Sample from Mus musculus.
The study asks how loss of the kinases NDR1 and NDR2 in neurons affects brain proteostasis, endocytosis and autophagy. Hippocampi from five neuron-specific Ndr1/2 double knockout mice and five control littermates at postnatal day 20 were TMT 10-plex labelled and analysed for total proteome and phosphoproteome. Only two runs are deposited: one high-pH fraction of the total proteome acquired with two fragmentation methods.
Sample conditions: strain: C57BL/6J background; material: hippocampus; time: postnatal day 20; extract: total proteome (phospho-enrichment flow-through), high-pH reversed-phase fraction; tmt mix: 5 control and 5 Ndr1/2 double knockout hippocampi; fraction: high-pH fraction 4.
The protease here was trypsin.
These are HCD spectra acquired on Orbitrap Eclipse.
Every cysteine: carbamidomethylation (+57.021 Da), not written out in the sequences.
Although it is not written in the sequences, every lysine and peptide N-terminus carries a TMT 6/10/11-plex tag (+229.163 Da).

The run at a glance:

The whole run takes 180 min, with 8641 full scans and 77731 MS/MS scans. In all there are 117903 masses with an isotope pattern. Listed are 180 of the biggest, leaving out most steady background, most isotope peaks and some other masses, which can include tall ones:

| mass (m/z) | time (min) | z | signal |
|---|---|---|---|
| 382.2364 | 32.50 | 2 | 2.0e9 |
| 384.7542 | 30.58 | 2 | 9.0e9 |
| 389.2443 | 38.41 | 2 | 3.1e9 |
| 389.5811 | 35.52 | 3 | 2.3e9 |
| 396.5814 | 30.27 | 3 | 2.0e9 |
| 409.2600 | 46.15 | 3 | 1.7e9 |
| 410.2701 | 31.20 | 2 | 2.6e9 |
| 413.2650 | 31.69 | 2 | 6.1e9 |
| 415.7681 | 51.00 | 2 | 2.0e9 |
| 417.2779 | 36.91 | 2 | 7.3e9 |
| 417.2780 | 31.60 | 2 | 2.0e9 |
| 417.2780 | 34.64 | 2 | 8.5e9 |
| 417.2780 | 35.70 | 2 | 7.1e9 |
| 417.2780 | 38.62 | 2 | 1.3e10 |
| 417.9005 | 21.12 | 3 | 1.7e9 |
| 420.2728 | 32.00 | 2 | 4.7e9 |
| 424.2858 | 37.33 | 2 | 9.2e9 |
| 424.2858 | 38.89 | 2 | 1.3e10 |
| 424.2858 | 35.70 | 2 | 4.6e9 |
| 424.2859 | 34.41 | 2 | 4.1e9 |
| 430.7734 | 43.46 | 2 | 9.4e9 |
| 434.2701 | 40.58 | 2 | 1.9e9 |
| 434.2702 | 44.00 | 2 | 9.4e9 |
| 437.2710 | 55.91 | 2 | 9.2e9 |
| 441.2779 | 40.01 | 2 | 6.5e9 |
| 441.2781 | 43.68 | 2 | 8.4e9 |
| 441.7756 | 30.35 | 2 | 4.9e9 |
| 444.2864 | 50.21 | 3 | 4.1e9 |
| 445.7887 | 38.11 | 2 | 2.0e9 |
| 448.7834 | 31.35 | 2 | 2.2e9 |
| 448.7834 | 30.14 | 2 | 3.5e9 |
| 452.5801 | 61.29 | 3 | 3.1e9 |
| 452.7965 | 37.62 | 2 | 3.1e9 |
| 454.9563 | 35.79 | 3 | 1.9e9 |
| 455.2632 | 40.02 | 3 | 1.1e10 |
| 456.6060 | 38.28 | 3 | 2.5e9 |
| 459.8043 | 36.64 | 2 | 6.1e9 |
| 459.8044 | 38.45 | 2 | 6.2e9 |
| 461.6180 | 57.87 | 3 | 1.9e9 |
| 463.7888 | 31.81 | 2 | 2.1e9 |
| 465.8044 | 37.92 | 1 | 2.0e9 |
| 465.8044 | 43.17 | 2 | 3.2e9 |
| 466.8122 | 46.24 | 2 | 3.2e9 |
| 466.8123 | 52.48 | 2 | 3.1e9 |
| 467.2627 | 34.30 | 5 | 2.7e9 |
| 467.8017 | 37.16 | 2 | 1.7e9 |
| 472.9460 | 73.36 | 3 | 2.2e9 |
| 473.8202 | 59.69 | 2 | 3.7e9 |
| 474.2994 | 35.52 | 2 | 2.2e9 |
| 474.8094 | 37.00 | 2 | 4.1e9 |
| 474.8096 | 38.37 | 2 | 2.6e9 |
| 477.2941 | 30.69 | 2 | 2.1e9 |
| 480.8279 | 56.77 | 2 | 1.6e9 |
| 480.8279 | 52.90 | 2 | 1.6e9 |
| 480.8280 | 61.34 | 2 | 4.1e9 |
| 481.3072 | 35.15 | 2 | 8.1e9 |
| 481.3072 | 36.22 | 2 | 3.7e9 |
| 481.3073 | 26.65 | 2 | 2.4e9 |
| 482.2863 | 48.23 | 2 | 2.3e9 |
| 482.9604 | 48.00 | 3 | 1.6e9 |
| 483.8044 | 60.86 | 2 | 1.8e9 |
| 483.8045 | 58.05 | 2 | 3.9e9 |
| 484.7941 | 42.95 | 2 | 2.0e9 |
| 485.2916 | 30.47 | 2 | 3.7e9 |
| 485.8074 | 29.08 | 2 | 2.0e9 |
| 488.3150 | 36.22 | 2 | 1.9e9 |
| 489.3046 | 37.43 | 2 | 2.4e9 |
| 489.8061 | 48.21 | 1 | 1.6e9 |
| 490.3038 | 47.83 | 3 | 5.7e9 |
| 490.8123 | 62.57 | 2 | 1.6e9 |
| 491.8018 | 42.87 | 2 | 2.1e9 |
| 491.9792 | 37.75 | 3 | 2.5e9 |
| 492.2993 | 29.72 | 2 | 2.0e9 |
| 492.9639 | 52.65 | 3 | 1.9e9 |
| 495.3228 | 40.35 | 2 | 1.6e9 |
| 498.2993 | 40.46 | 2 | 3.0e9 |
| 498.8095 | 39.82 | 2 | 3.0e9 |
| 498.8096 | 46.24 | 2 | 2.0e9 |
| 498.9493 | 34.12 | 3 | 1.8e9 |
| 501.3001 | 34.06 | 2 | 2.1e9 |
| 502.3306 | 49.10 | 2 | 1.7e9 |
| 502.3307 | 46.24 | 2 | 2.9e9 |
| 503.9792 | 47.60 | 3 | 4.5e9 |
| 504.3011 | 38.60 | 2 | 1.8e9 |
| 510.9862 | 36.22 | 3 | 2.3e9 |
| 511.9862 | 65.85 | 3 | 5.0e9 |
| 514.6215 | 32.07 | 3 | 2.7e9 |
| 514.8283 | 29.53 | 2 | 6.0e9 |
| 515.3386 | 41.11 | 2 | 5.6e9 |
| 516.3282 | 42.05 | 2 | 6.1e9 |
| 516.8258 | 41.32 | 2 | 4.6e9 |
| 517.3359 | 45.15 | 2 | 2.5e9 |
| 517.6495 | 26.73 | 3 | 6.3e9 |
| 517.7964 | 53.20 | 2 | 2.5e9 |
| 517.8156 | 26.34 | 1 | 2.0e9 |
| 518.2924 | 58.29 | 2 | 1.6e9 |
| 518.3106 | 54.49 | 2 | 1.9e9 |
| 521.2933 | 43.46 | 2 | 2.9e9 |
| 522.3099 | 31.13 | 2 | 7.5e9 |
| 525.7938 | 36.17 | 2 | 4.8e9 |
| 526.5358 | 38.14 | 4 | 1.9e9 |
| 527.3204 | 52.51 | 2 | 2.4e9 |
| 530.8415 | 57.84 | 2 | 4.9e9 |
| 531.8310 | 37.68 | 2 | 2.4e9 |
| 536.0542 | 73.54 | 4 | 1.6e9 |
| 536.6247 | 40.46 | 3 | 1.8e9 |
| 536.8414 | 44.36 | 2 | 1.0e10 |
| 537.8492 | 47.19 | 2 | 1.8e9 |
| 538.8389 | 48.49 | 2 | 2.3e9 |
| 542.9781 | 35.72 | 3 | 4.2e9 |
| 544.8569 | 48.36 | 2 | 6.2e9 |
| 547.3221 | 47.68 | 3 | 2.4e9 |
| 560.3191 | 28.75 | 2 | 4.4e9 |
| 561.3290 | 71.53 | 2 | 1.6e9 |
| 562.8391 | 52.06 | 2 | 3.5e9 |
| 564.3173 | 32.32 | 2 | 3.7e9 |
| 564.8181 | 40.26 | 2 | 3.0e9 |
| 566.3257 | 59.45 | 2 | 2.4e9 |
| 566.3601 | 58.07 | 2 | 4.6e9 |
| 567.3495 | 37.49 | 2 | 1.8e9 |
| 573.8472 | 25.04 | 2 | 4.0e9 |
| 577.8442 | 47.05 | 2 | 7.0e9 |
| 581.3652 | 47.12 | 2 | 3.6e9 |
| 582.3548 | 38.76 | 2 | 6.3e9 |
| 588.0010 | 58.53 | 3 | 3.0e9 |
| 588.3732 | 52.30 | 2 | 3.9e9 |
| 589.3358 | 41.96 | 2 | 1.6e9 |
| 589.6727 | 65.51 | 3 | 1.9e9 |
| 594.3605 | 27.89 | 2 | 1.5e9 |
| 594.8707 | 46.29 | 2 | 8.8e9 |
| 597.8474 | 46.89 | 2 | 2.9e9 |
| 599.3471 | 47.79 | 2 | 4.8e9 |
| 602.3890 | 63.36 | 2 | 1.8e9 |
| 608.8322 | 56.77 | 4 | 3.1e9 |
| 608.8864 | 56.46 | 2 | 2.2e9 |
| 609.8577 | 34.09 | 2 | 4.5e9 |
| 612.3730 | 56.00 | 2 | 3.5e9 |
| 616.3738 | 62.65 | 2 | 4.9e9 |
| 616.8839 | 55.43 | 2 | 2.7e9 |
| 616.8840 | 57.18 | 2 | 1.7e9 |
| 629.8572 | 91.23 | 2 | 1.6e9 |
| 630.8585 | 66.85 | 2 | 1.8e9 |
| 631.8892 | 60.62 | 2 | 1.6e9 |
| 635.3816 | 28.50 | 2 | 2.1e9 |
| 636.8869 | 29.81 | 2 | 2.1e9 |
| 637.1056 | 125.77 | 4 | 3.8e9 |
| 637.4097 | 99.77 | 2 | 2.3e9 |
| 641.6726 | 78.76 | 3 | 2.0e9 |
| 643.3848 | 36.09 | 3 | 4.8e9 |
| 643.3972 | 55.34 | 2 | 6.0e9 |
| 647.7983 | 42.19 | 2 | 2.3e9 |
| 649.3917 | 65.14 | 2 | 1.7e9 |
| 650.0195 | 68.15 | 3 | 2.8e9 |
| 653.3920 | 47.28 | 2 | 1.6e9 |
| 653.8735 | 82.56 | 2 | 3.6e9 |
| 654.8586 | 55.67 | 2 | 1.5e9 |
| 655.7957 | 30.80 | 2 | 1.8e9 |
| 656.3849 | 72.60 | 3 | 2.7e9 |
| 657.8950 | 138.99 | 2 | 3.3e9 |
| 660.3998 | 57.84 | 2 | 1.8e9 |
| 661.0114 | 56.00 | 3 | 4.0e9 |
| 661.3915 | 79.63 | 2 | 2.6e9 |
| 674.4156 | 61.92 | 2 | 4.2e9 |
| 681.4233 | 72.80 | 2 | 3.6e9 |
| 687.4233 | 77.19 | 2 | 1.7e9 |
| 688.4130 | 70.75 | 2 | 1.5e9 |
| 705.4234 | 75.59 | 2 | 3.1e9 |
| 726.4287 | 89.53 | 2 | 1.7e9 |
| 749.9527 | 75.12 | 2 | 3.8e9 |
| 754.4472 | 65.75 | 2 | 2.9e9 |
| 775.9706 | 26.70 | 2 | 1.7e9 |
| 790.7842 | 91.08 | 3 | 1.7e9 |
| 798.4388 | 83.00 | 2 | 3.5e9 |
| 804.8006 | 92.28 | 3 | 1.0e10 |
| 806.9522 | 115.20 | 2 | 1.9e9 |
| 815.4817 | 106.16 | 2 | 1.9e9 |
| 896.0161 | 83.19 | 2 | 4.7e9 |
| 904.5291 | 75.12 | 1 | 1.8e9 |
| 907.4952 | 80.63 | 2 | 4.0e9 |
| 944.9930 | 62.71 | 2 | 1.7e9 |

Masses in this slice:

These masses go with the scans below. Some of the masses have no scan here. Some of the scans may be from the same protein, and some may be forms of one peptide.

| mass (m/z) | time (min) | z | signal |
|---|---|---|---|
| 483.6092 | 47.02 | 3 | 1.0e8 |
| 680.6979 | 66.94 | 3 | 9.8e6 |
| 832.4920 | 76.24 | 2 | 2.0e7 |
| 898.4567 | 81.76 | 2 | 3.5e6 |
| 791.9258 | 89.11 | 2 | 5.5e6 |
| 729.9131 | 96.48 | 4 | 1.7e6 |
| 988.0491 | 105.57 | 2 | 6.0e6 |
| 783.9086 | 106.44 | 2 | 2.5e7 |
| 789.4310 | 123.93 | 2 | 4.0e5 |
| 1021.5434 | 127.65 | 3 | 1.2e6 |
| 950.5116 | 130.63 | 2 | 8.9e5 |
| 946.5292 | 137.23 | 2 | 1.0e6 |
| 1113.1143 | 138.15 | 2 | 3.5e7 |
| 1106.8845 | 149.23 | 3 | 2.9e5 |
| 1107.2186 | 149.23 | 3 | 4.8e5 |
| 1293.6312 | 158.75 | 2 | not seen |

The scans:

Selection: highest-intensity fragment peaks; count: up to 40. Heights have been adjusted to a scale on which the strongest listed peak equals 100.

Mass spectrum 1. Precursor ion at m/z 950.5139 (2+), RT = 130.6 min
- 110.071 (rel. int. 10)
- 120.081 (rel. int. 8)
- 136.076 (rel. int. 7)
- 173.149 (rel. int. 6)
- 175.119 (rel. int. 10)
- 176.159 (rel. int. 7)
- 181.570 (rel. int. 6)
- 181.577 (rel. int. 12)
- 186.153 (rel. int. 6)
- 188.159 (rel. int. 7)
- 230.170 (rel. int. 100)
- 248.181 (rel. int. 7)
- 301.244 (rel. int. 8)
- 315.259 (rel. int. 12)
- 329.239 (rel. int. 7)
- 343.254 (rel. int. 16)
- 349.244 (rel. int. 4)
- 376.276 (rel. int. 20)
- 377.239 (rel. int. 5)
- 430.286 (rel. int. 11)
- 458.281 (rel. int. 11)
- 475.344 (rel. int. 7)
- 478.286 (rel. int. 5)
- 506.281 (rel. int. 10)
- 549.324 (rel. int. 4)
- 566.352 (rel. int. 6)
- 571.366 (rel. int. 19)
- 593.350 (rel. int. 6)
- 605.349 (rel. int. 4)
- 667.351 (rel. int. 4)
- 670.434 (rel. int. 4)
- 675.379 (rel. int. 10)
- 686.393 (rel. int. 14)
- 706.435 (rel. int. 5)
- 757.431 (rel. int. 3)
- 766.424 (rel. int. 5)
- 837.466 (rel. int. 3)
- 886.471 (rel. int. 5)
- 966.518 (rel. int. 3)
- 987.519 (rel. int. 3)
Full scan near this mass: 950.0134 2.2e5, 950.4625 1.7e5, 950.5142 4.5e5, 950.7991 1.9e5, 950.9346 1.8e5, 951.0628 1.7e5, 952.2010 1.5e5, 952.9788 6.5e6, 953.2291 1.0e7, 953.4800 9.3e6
What each peak is:
mz,ion
376.28,y1
475.34,y2
343.25,b1
430.29,b2
593.35,b3
706.44,b4
837.47,b5
966.52,b6
315.26,a1
136.08,immonium Y
230.17,cleaved tag
Best candidate: LSYLMEVDEDVK isolated at M+1
Confidence: 0.99

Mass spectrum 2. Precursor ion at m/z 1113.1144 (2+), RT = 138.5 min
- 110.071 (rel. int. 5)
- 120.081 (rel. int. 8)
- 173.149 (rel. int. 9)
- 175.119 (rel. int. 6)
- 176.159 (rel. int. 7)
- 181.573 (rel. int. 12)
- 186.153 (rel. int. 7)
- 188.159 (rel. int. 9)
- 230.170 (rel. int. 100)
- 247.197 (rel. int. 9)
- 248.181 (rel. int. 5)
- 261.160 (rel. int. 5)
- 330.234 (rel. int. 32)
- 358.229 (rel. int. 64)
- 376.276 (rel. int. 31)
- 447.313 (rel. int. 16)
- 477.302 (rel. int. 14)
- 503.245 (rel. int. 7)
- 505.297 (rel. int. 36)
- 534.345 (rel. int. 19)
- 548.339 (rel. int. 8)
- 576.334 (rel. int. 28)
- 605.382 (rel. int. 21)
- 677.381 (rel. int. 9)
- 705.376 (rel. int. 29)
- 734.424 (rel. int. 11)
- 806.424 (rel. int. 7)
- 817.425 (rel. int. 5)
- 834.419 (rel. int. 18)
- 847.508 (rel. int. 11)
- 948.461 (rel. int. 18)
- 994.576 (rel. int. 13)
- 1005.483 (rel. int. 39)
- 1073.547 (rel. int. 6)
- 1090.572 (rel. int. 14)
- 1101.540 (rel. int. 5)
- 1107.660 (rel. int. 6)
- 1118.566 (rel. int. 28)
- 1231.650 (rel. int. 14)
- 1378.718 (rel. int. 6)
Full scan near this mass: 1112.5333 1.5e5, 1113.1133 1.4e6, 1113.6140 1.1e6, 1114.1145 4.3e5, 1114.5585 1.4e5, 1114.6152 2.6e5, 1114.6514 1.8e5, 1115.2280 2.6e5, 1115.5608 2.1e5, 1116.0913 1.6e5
What each peak is:
mz,ion
376.28,y1
447.31,y2
534.35,y3
605.38,y4
734.42,y5
847.51,y6
994.58,y7
1107.66,y8
358.23,b1
505.30,b2
576.33,b3
705.38,b4
834.42,b5
948.46,b6
1005.48,b7
1118.57,b8
1231.65,b9
1378.72,b10
1101.54,b8-NH3
330.23,a1
477.30,a2
548.34,a3
677.38,a4
806.42,a5
1090.57,a8
261.16,internal LF
120.08,immonium F
230.17,cleaved tag
Best candidate: QFAEENGLLFLEASAK
Confidence: 0.99

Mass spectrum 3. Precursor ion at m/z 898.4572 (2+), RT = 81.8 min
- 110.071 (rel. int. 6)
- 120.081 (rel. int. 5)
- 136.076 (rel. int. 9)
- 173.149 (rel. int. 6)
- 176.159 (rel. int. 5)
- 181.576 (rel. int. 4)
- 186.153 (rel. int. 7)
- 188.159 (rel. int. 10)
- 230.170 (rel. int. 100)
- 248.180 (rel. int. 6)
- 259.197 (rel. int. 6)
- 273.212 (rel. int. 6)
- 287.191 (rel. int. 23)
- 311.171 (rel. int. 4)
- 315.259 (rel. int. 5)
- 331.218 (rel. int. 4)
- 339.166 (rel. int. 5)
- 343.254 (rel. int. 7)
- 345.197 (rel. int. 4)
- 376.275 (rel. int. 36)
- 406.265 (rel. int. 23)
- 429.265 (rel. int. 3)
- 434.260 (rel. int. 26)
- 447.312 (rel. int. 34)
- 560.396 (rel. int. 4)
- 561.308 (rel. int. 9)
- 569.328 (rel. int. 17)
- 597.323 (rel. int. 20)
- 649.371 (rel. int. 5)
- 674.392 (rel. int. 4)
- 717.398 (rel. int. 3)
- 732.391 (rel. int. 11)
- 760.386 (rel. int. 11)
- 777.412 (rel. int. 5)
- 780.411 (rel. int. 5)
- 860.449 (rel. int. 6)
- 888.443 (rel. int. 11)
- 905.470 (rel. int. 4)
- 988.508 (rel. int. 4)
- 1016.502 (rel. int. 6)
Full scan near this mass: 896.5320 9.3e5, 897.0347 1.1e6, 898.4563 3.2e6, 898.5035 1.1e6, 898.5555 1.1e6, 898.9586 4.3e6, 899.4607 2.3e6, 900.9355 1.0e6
What each peak is:
mz,ion
376.28,y1
447.31,y2
649.37,y4
780.41,y5
287.19,b1
434.26,b2
597.32,b3
760.39,b4
888.44,b5
1016.50,b6
259.20,a1
406.27,a2
569.33,a3
732.39,a4
860.45,a5
988.51,a6
120.08,immonium F
136.08,immonium Y
230.17,cleaved tag
Best candidate: GFYYQQMSDAK
Confidence: 0.99

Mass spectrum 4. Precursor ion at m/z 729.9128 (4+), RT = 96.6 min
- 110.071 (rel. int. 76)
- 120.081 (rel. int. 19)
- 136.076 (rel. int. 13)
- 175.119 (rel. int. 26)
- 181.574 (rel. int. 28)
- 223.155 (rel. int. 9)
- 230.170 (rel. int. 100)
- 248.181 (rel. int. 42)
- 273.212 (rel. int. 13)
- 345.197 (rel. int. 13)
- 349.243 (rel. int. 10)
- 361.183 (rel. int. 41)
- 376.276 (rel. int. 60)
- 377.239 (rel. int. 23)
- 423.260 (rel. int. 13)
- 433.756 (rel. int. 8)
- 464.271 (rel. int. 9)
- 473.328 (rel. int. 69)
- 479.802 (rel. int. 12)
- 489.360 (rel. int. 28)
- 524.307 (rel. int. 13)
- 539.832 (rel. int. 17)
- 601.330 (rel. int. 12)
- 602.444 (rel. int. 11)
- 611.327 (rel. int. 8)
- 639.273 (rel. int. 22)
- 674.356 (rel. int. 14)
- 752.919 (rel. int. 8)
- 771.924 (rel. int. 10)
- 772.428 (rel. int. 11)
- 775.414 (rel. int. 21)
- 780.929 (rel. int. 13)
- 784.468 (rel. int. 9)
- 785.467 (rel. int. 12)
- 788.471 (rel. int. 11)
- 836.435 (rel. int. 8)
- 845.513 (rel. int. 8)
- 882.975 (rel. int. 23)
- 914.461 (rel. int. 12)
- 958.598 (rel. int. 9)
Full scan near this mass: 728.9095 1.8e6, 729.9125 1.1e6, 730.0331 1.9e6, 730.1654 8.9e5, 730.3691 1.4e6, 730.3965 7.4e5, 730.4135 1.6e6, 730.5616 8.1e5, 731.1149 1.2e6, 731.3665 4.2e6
What each peak is:
mz,ion
376.28,y1
473.33,y2
788.47,y5
845.51,b3
423.26,b3²⁺
958.60,b4
479.80,b4²⁺
780.93,b10²⁺
882.98,b12²⁺
771.92,b10-H2O²⁺
110.07,immonium H
120.08,immonium F
230.17,cleaved tag
772.43,b10-H2O²⁺ M+1
Best candidate: KEELPTSSETFGLHIDTVPK isolated at M+1
Confidence: 0.90

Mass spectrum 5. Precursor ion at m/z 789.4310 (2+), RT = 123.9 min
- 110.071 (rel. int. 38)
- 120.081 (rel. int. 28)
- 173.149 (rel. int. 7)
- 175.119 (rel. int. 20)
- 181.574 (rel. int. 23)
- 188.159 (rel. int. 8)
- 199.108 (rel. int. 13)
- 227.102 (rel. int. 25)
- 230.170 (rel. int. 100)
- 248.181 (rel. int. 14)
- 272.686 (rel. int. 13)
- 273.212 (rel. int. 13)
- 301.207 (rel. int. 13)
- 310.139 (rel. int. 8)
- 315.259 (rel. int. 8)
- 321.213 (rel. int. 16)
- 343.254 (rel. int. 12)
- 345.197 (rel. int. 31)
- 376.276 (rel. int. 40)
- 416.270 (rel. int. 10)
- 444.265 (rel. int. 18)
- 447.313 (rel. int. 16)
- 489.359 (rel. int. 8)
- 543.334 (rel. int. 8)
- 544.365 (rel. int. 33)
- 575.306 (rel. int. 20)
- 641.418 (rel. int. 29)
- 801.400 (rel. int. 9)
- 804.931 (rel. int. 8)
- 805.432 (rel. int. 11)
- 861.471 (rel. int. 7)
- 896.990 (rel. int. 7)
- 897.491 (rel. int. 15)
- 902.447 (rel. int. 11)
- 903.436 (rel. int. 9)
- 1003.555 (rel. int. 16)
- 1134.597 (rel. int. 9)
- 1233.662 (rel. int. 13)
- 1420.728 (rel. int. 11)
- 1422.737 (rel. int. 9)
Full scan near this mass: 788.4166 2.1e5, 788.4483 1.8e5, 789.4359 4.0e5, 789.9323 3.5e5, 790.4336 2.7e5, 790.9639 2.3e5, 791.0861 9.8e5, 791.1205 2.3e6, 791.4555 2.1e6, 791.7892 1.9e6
What each peak is:
mz,ion
175.12,y1
1003.56,y8
1134.60,y9
1233.66,y10
345.20,b1
444.27,b2
575.31,b3
801.40,b5
902.45,b6
416.27,a2
120.08,immonium F
230.17,cleaved tag
Best candidate: DVMPETIFQIR
Confidence: 0.99

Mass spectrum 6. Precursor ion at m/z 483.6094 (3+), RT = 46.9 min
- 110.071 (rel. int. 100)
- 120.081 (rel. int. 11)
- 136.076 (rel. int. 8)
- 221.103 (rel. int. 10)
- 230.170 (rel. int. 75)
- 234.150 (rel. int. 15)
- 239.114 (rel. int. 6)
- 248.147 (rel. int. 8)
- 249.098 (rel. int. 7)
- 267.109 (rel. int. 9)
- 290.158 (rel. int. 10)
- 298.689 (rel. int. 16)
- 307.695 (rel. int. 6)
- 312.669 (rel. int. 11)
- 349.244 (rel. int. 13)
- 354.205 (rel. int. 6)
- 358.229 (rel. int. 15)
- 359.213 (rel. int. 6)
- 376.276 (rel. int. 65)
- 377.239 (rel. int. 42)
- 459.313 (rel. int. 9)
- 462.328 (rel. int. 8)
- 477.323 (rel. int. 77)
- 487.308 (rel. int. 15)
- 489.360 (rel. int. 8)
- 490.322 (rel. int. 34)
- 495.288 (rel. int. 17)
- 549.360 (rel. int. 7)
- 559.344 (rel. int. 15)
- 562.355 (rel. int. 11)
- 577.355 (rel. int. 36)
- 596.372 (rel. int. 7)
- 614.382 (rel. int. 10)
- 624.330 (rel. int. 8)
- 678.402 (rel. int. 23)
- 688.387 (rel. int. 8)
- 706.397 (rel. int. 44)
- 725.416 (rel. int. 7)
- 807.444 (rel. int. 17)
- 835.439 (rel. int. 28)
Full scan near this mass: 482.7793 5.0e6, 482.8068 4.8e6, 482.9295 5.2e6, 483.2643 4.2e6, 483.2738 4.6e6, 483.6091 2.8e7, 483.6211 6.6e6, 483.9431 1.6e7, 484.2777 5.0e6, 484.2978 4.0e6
What each peak is:
mz,ion
376.28,y1
477.32,y2
614.38,y3
307.70,y3²⁺
377.24,b1
490.32,b2
577.36,b3
706.40,b4
835.44,b5
459.31,y2-H2O
596.37,y3-H2O
298.69,y3-H2O²⁺
725.42,y4-H2O
559.34,b3-H2O
688.39,b4-H2O
349.24,a1
462.33,a2
549.36,a3
678.40,a4
807.44,a5
221.10,internal HT-H2O
239.11,internal HT
249.10,internal EH-H2O
267.11,internal EH
110.07,immonium H
120.08,immonium F
230.17,cleaved tag
Best candidate: FLSEEHTK
Confidence: 0.99

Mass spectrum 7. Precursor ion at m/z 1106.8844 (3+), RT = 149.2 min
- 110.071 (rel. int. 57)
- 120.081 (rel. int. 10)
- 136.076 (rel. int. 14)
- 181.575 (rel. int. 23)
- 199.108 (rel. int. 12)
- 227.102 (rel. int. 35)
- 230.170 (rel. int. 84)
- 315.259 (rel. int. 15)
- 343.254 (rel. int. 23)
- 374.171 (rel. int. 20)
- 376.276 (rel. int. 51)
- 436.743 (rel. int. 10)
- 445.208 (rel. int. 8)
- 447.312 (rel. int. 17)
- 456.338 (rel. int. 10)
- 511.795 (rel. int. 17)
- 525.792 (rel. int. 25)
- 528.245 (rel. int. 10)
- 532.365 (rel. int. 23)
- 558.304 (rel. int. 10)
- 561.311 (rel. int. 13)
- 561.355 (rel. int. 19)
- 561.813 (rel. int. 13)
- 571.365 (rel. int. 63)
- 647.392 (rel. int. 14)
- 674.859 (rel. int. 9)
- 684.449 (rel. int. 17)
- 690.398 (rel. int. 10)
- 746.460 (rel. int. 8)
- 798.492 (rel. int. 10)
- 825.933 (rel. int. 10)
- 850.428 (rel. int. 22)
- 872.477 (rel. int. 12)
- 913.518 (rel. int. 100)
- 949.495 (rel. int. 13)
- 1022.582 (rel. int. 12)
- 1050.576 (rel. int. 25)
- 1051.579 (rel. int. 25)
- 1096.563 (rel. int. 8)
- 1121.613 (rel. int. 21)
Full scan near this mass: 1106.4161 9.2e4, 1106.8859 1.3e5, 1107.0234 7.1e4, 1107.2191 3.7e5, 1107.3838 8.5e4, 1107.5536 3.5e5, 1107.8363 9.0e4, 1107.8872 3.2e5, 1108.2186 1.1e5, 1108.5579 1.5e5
What each peak is:
mz,ion
376.28,y1
447.31,y2
561.36,y3
690.40,y4
850.43,y5
949.50,y6
1096.56,y7
343.25,b1
456.34,b2
571.37,b3
684.45,b4
798.49,b5
913.52,b6
1050.58,b7
525.79,b7²⁺
1121.61,b8
561.31,b8²⁺
315.26,a1
1022.58,a7
199.11,internal PE-CO
227.10,internal PE
374.17,internal PEF
445.21,internal APEF
110.07,immonium H
120.08,immonium F
136.08,immonium Y
230.17,cleaved tag
561.81,b8²⁺ M+1
1051.58,b7 M+1
Best candidate: ILDINDHAPEFATYYETFVCENAK
Confidence: 0.99

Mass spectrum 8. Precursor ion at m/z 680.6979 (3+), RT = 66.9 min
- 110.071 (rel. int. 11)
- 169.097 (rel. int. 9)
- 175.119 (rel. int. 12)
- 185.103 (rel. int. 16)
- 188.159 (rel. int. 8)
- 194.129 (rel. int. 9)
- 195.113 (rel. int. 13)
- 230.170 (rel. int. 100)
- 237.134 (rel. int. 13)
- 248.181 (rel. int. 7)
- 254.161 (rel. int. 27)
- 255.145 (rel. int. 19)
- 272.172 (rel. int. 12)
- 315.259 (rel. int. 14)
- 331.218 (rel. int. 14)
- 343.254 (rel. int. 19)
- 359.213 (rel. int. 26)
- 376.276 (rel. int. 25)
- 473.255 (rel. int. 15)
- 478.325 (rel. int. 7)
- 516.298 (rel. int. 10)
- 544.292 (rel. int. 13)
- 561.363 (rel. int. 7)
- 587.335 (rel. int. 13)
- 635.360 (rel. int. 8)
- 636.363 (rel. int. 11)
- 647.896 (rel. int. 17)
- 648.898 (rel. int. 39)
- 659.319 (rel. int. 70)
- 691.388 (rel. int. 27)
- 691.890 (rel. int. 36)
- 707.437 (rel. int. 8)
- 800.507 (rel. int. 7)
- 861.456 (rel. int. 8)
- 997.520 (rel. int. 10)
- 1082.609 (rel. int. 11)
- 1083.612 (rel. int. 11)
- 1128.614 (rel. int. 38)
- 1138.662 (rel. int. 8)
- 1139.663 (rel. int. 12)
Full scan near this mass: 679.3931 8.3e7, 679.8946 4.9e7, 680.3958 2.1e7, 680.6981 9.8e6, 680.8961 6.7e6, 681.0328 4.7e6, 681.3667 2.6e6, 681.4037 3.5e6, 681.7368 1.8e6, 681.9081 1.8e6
What each peak is:
mz,ion
175.12,y1
272.17,y2
861.46,y7
1128.61,y10
691.39,y12²⁺
359.21,b1
473.26,b2
544.29,b3
659.32,b4
254.16,y2-H2O
255.15,y2-NH3
331.22,a1
516.30,a3
230.17,cleaved tag
691.89,y12²⁺ M+1
Best candidate: ENADPRPAVQFSNLPR
Confidence: 0.99

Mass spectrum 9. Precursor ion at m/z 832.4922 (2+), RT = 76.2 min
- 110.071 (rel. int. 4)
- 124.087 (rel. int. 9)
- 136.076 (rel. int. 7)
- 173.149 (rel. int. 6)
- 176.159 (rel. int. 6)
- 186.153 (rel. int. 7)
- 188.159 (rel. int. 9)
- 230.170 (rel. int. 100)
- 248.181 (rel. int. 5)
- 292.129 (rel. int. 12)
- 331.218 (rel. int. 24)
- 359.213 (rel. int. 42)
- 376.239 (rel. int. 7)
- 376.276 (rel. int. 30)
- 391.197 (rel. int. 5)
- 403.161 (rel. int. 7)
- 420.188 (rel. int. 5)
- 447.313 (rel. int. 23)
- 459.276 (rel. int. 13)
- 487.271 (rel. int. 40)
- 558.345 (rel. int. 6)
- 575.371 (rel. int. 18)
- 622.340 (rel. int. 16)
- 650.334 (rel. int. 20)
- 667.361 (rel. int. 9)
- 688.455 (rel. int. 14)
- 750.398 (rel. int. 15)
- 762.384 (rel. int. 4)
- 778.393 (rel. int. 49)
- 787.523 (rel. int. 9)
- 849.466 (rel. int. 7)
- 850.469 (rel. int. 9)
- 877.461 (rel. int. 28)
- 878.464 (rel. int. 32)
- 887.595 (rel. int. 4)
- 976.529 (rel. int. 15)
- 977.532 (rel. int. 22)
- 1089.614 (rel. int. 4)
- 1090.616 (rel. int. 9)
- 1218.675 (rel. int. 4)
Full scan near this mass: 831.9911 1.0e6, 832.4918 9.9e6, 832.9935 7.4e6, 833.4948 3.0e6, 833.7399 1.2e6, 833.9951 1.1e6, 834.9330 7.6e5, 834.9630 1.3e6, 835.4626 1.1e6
What each peak is:
mz,ion
376.28,y1
447.31,y2
575.37,y3
688.46,y4
787.52,y5
359.21,b1
487.27,b2
650.33,b3
778.39,b4
877.46,b5
976.53,b6
1089.61,b7
558.35,y3-NH3
331.22,a1
459.28,a2
622.34,a3
750.40,a4
849.47,a5
292.13,internal QY
391.20,internal YQV
420.19,internal QYQ
136.08,immonium Y
230.17,cleaved tag
Best candidate: EQYQVVIQAK
Confidence: 0.99

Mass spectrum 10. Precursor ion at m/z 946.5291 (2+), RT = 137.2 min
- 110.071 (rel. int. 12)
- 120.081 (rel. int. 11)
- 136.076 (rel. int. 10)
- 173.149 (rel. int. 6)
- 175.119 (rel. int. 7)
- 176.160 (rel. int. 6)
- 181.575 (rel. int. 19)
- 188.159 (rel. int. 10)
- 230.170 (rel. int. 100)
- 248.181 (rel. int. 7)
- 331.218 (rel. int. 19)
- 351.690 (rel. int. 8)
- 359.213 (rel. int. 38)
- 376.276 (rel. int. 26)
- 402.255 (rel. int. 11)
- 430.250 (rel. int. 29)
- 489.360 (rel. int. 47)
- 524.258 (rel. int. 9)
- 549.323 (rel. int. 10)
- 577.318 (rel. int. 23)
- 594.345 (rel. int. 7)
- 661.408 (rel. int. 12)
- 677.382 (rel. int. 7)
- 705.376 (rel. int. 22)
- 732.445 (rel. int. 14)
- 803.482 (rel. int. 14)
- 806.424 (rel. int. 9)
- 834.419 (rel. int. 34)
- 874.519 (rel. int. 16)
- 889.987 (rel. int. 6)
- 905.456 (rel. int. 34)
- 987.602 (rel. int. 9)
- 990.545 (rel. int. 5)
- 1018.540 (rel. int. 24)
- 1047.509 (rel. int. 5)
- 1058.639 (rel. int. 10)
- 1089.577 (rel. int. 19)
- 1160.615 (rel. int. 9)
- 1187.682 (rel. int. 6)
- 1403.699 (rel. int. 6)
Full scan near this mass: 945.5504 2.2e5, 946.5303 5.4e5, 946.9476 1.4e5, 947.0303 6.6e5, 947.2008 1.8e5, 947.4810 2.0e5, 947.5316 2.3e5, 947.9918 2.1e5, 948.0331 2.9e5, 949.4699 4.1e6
What each peak is:
mz,ion
489.36,y2
661.41,y4
732.45,y5
803.48,y6
874.52,y7
987.60,y8
1058.64,y9
1187.68,y10
594.35,y10²⁺
359.21,b1
430.25,b2
577.32,b3
705.38,b4
834.42,b5
905.46,b6
1018.54,b7
1089.58,b8
1160.62,b9
1403.70,b12
331.22,a1
402.26,a2
549.32,a3
677.38,a4
806.42,a5
990.55,a7
120.08,immonium F
230.17,cleaved tag
Best candidate: EAFQEALAAAGDKL
Confidence: 0.99

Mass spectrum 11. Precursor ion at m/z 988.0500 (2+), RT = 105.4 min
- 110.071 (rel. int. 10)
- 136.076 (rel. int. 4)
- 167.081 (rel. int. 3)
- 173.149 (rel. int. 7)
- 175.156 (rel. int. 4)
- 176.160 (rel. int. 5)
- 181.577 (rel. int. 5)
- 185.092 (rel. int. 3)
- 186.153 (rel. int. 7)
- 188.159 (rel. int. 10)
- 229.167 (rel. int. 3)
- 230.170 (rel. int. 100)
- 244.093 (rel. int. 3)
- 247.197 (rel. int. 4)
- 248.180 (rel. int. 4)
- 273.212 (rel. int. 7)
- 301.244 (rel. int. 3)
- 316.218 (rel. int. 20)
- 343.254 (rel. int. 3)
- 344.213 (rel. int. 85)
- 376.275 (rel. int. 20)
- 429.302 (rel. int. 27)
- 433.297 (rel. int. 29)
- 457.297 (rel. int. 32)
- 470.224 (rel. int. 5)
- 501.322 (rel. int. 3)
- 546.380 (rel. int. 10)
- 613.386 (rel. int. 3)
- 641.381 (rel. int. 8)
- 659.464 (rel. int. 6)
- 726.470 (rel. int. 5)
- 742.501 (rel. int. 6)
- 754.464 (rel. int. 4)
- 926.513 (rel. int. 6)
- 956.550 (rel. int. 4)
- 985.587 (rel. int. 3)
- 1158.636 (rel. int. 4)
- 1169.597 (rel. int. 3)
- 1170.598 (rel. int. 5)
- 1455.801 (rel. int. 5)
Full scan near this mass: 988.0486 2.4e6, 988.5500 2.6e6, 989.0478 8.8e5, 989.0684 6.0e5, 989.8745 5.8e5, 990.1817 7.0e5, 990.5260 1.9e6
What each peak is:
mz,ion
376.28,y1
433.30,y2
546.38,y3
659.46,y4
344.21,b1
457.30,b2
641.38,b4
754.46,b5
926.51,b7
1169.60,b9
742.50,y5-CH4SO
985.59,y7-CH4SO
316.22,a1
429.30,a2
613.39,a4
726.47,a5
167.08,internal PS-H2O
185.09,internal PS
244.09,internal NE
470.22,internal PSLGD
230.17,cleaved tag
1170.60,b9 M+1
Best candidate: NLPSLGDNEM[+15.9949]LIGK
Confidence: 0.99

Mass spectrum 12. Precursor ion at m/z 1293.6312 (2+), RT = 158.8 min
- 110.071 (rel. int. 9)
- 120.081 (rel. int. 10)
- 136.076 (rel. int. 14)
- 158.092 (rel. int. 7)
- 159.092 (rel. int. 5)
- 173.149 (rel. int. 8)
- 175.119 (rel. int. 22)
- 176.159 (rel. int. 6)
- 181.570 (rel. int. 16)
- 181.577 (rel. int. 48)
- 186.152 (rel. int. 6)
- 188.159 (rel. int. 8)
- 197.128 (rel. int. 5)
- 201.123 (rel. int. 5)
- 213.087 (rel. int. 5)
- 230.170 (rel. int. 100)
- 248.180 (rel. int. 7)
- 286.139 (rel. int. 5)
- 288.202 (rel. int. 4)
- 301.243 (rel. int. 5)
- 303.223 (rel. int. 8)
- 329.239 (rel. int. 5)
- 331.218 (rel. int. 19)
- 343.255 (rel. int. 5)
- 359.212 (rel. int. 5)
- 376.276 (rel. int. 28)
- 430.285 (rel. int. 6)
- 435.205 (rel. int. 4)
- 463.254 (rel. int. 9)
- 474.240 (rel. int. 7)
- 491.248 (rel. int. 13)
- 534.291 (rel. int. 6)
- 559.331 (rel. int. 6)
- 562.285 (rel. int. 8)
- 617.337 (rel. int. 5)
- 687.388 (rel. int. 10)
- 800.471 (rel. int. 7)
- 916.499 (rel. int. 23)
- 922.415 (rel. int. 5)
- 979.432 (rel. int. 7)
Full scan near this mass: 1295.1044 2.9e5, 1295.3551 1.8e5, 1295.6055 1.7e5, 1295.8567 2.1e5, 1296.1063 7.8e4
What each peak is: nothing assigned
Best candidate: not identified

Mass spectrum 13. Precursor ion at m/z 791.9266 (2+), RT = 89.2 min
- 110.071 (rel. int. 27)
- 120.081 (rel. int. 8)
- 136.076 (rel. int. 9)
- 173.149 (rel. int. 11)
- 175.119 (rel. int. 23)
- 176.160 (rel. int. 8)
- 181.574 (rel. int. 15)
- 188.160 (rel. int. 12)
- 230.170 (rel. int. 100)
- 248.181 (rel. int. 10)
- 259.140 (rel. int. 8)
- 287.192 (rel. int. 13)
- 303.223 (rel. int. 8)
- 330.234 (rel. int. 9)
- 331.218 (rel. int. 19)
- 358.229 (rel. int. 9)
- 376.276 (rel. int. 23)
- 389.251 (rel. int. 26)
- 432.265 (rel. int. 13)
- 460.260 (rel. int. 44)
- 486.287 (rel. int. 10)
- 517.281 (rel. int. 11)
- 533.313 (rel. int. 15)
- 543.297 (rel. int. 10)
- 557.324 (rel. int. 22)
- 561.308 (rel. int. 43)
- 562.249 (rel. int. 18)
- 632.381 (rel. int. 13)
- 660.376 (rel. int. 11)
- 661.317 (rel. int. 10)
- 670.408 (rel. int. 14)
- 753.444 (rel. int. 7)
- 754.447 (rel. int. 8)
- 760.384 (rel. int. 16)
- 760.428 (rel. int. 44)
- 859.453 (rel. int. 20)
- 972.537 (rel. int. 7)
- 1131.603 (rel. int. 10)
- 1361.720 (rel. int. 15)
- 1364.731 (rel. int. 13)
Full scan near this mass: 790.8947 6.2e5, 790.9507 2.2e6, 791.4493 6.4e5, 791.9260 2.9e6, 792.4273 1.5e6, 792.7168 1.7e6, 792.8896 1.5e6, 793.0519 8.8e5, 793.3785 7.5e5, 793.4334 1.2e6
What each peak is:
mz,ion
175.12,y1
389.25,y3
287.19,b1
358.23,b2
486.29,b4
557.32,b5
670.41,b6
259.14,y2-NH3
753.44,b7-CH4SO
330.23,a2
136.08,immonium Y
230.17,cleaved tag
Best candidate: GAAGALM[+15.9949]VYDITR
Confidence: 0.99

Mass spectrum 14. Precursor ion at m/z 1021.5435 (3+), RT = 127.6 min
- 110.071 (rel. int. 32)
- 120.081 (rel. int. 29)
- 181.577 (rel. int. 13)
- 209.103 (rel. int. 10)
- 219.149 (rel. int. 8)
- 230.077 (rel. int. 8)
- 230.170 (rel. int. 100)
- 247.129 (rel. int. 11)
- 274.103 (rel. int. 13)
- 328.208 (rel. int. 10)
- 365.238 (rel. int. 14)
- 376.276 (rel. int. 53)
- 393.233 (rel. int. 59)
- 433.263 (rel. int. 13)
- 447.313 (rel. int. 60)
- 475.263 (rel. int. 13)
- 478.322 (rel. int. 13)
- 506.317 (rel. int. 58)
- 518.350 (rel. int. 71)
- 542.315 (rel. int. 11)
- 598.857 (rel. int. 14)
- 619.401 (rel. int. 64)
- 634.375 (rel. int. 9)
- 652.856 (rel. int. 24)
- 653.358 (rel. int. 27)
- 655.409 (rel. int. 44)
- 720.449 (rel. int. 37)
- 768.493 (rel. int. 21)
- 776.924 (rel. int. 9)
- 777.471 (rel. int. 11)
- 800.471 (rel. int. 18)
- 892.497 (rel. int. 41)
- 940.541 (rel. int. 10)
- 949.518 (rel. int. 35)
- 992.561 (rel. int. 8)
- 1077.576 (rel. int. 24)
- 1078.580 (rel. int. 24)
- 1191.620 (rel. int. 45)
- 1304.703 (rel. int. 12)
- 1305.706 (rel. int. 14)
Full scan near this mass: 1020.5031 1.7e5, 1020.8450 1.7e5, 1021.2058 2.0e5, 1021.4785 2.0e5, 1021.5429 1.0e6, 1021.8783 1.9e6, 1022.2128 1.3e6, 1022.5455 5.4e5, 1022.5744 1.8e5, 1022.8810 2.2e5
What each peak is:
mz,ion
376.28,y1
447.31,y2
518.35,y3
655.41,y4
328.21,y4²⁺
768.49,y5
940.54,y7
393.23,b1
506.32,b2
619.40,b3
720.45,b4
777.47,b5
892.50,b6
949.52,b7
1077.58,b9
1191.62,b10
1304.70,b11
433.26,y6-H2O²⁺
365.24,a1
478.32,a2
209.10,internal HA
230.08,internal GDG
274.10,internal TGD
110.07,immonium H
120.08,immonium F
230.17,cleaved tag
1078.58,b9 M+1
1305.71,b11 M+1
Best candidate: YILTGDGAGNLFVIDENTGDIHAAK
Confidence: 0.99

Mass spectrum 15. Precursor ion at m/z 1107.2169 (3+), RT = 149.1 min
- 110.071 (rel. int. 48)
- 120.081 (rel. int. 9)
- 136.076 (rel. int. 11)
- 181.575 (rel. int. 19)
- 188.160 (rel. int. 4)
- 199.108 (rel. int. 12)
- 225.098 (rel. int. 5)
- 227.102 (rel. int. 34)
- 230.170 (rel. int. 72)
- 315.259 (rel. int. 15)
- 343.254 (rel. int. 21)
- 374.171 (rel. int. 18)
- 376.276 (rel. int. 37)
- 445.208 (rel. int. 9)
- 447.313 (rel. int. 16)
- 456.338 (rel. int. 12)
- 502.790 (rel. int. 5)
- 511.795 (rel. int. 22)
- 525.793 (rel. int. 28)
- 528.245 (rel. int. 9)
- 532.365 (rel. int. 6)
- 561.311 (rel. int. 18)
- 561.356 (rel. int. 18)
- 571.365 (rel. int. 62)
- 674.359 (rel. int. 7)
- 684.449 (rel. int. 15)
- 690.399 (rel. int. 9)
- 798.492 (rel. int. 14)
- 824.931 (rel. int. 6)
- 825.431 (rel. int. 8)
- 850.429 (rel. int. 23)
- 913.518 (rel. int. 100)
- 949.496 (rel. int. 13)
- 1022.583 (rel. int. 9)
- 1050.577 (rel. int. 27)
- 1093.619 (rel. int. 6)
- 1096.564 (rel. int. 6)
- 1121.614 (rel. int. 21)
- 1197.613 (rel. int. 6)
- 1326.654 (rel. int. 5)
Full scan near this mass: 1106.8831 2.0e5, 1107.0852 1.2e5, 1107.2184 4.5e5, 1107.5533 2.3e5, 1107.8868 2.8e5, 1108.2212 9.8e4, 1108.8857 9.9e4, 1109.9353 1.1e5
What each peak is:
mz,ion
376.28,y1
447.31,y2
561.36,y3
690.40,y4
850.43,y5
949.50,y6
1096.56,y7
1197.61,y8
1326.65,y9
343.25,b1
456.34,b2
571.37,b3
684.45,b4
798.49,b5
913.52,b6
1050.58,b7
525.79,b7²⁺
1121.61,b8
561.31,b8²⁺
674.36,b10²⁺
824.93,b13-H2O²⁺
315.26,a1
1022.58,a7
1093.62,a8
199.11,internal PE-CO
227.10,internal PE
374.17,internal PEF
445.21,internal APEF
110.07,immonium H
120.08,immonium F
136.08,immonium Y
230.17,cleaved tag
825.43,b13-H2O²⁺ M+1
Best candidate: ILDINDHAPEFATYYETFVCENAK isolated at M+1
Confidence: 0.99

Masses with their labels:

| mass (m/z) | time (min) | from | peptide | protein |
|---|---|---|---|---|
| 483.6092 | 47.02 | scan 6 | FLSEEHTK | Slc7a14 |
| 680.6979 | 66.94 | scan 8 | ENADPRPAVQFSNLPR | Ddi2 |
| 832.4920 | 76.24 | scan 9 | EQYQVVIQAK | Cdh9 (or a close relative) |
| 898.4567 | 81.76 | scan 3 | GFYYQQMSDAK | Slc7a14 |
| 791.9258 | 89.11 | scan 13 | GAAGALM[+15.9949]VYDITR | Rab14 |
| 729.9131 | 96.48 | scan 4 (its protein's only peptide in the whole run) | KEELPTSSETFGLHIDTVPK isolated at M+1 | Phf20l1 (rests on one peptide) |
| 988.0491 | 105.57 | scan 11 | NLPSLGDNEM[+15.9949]LIGK | Slc7a14 |
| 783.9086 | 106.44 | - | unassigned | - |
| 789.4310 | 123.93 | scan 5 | DVMPETIFQIR | Cdh9 |
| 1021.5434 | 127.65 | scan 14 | YILTGDGAGNLFVIDENTGDIHAAK | Cdh9 |
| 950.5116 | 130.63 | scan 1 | LSYLMEVDEDVK isolated at M+1 | Cdh9 |
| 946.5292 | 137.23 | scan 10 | EAFQEALAAAGDKL | Txn |
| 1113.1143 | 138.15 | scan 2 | QFAEENGLLFLEASAK | Rab14 |
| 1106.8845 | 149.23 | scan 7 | ILDINDHAPEFATYYETFVCENAK | Cdh9 |
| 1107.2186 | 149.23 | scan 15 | ILDINDHAPEFATYYETFVCENAK isolated at M+1 | Cdh9 |
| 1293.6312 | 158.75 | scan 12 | unassigned | - |

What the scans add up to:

- Scans 1, 5, 7, 9, 14 and 15: 5 peptides of Cadherin-9 (Cdh9, P70407). These scans cover residues 89-113, 229-238, 385-396, 477-500 and 690-700 of its 786 residues. 1 of the peptides could also come from a close relative.
- Scans 2 and 13: 2 peptides of Ras-related protein Rab-14 (Rab14, Q91V41). These scans cover residues 83-95 and 141-156 of its 215 residues.
- Scans 3, 6 and 11: 3 peptides of Solute carrier family 7 member 14 (Slc7a14, Q8BXR1). These scans cover residues 443-450, 485-498 and 728-738 of its 771 residues.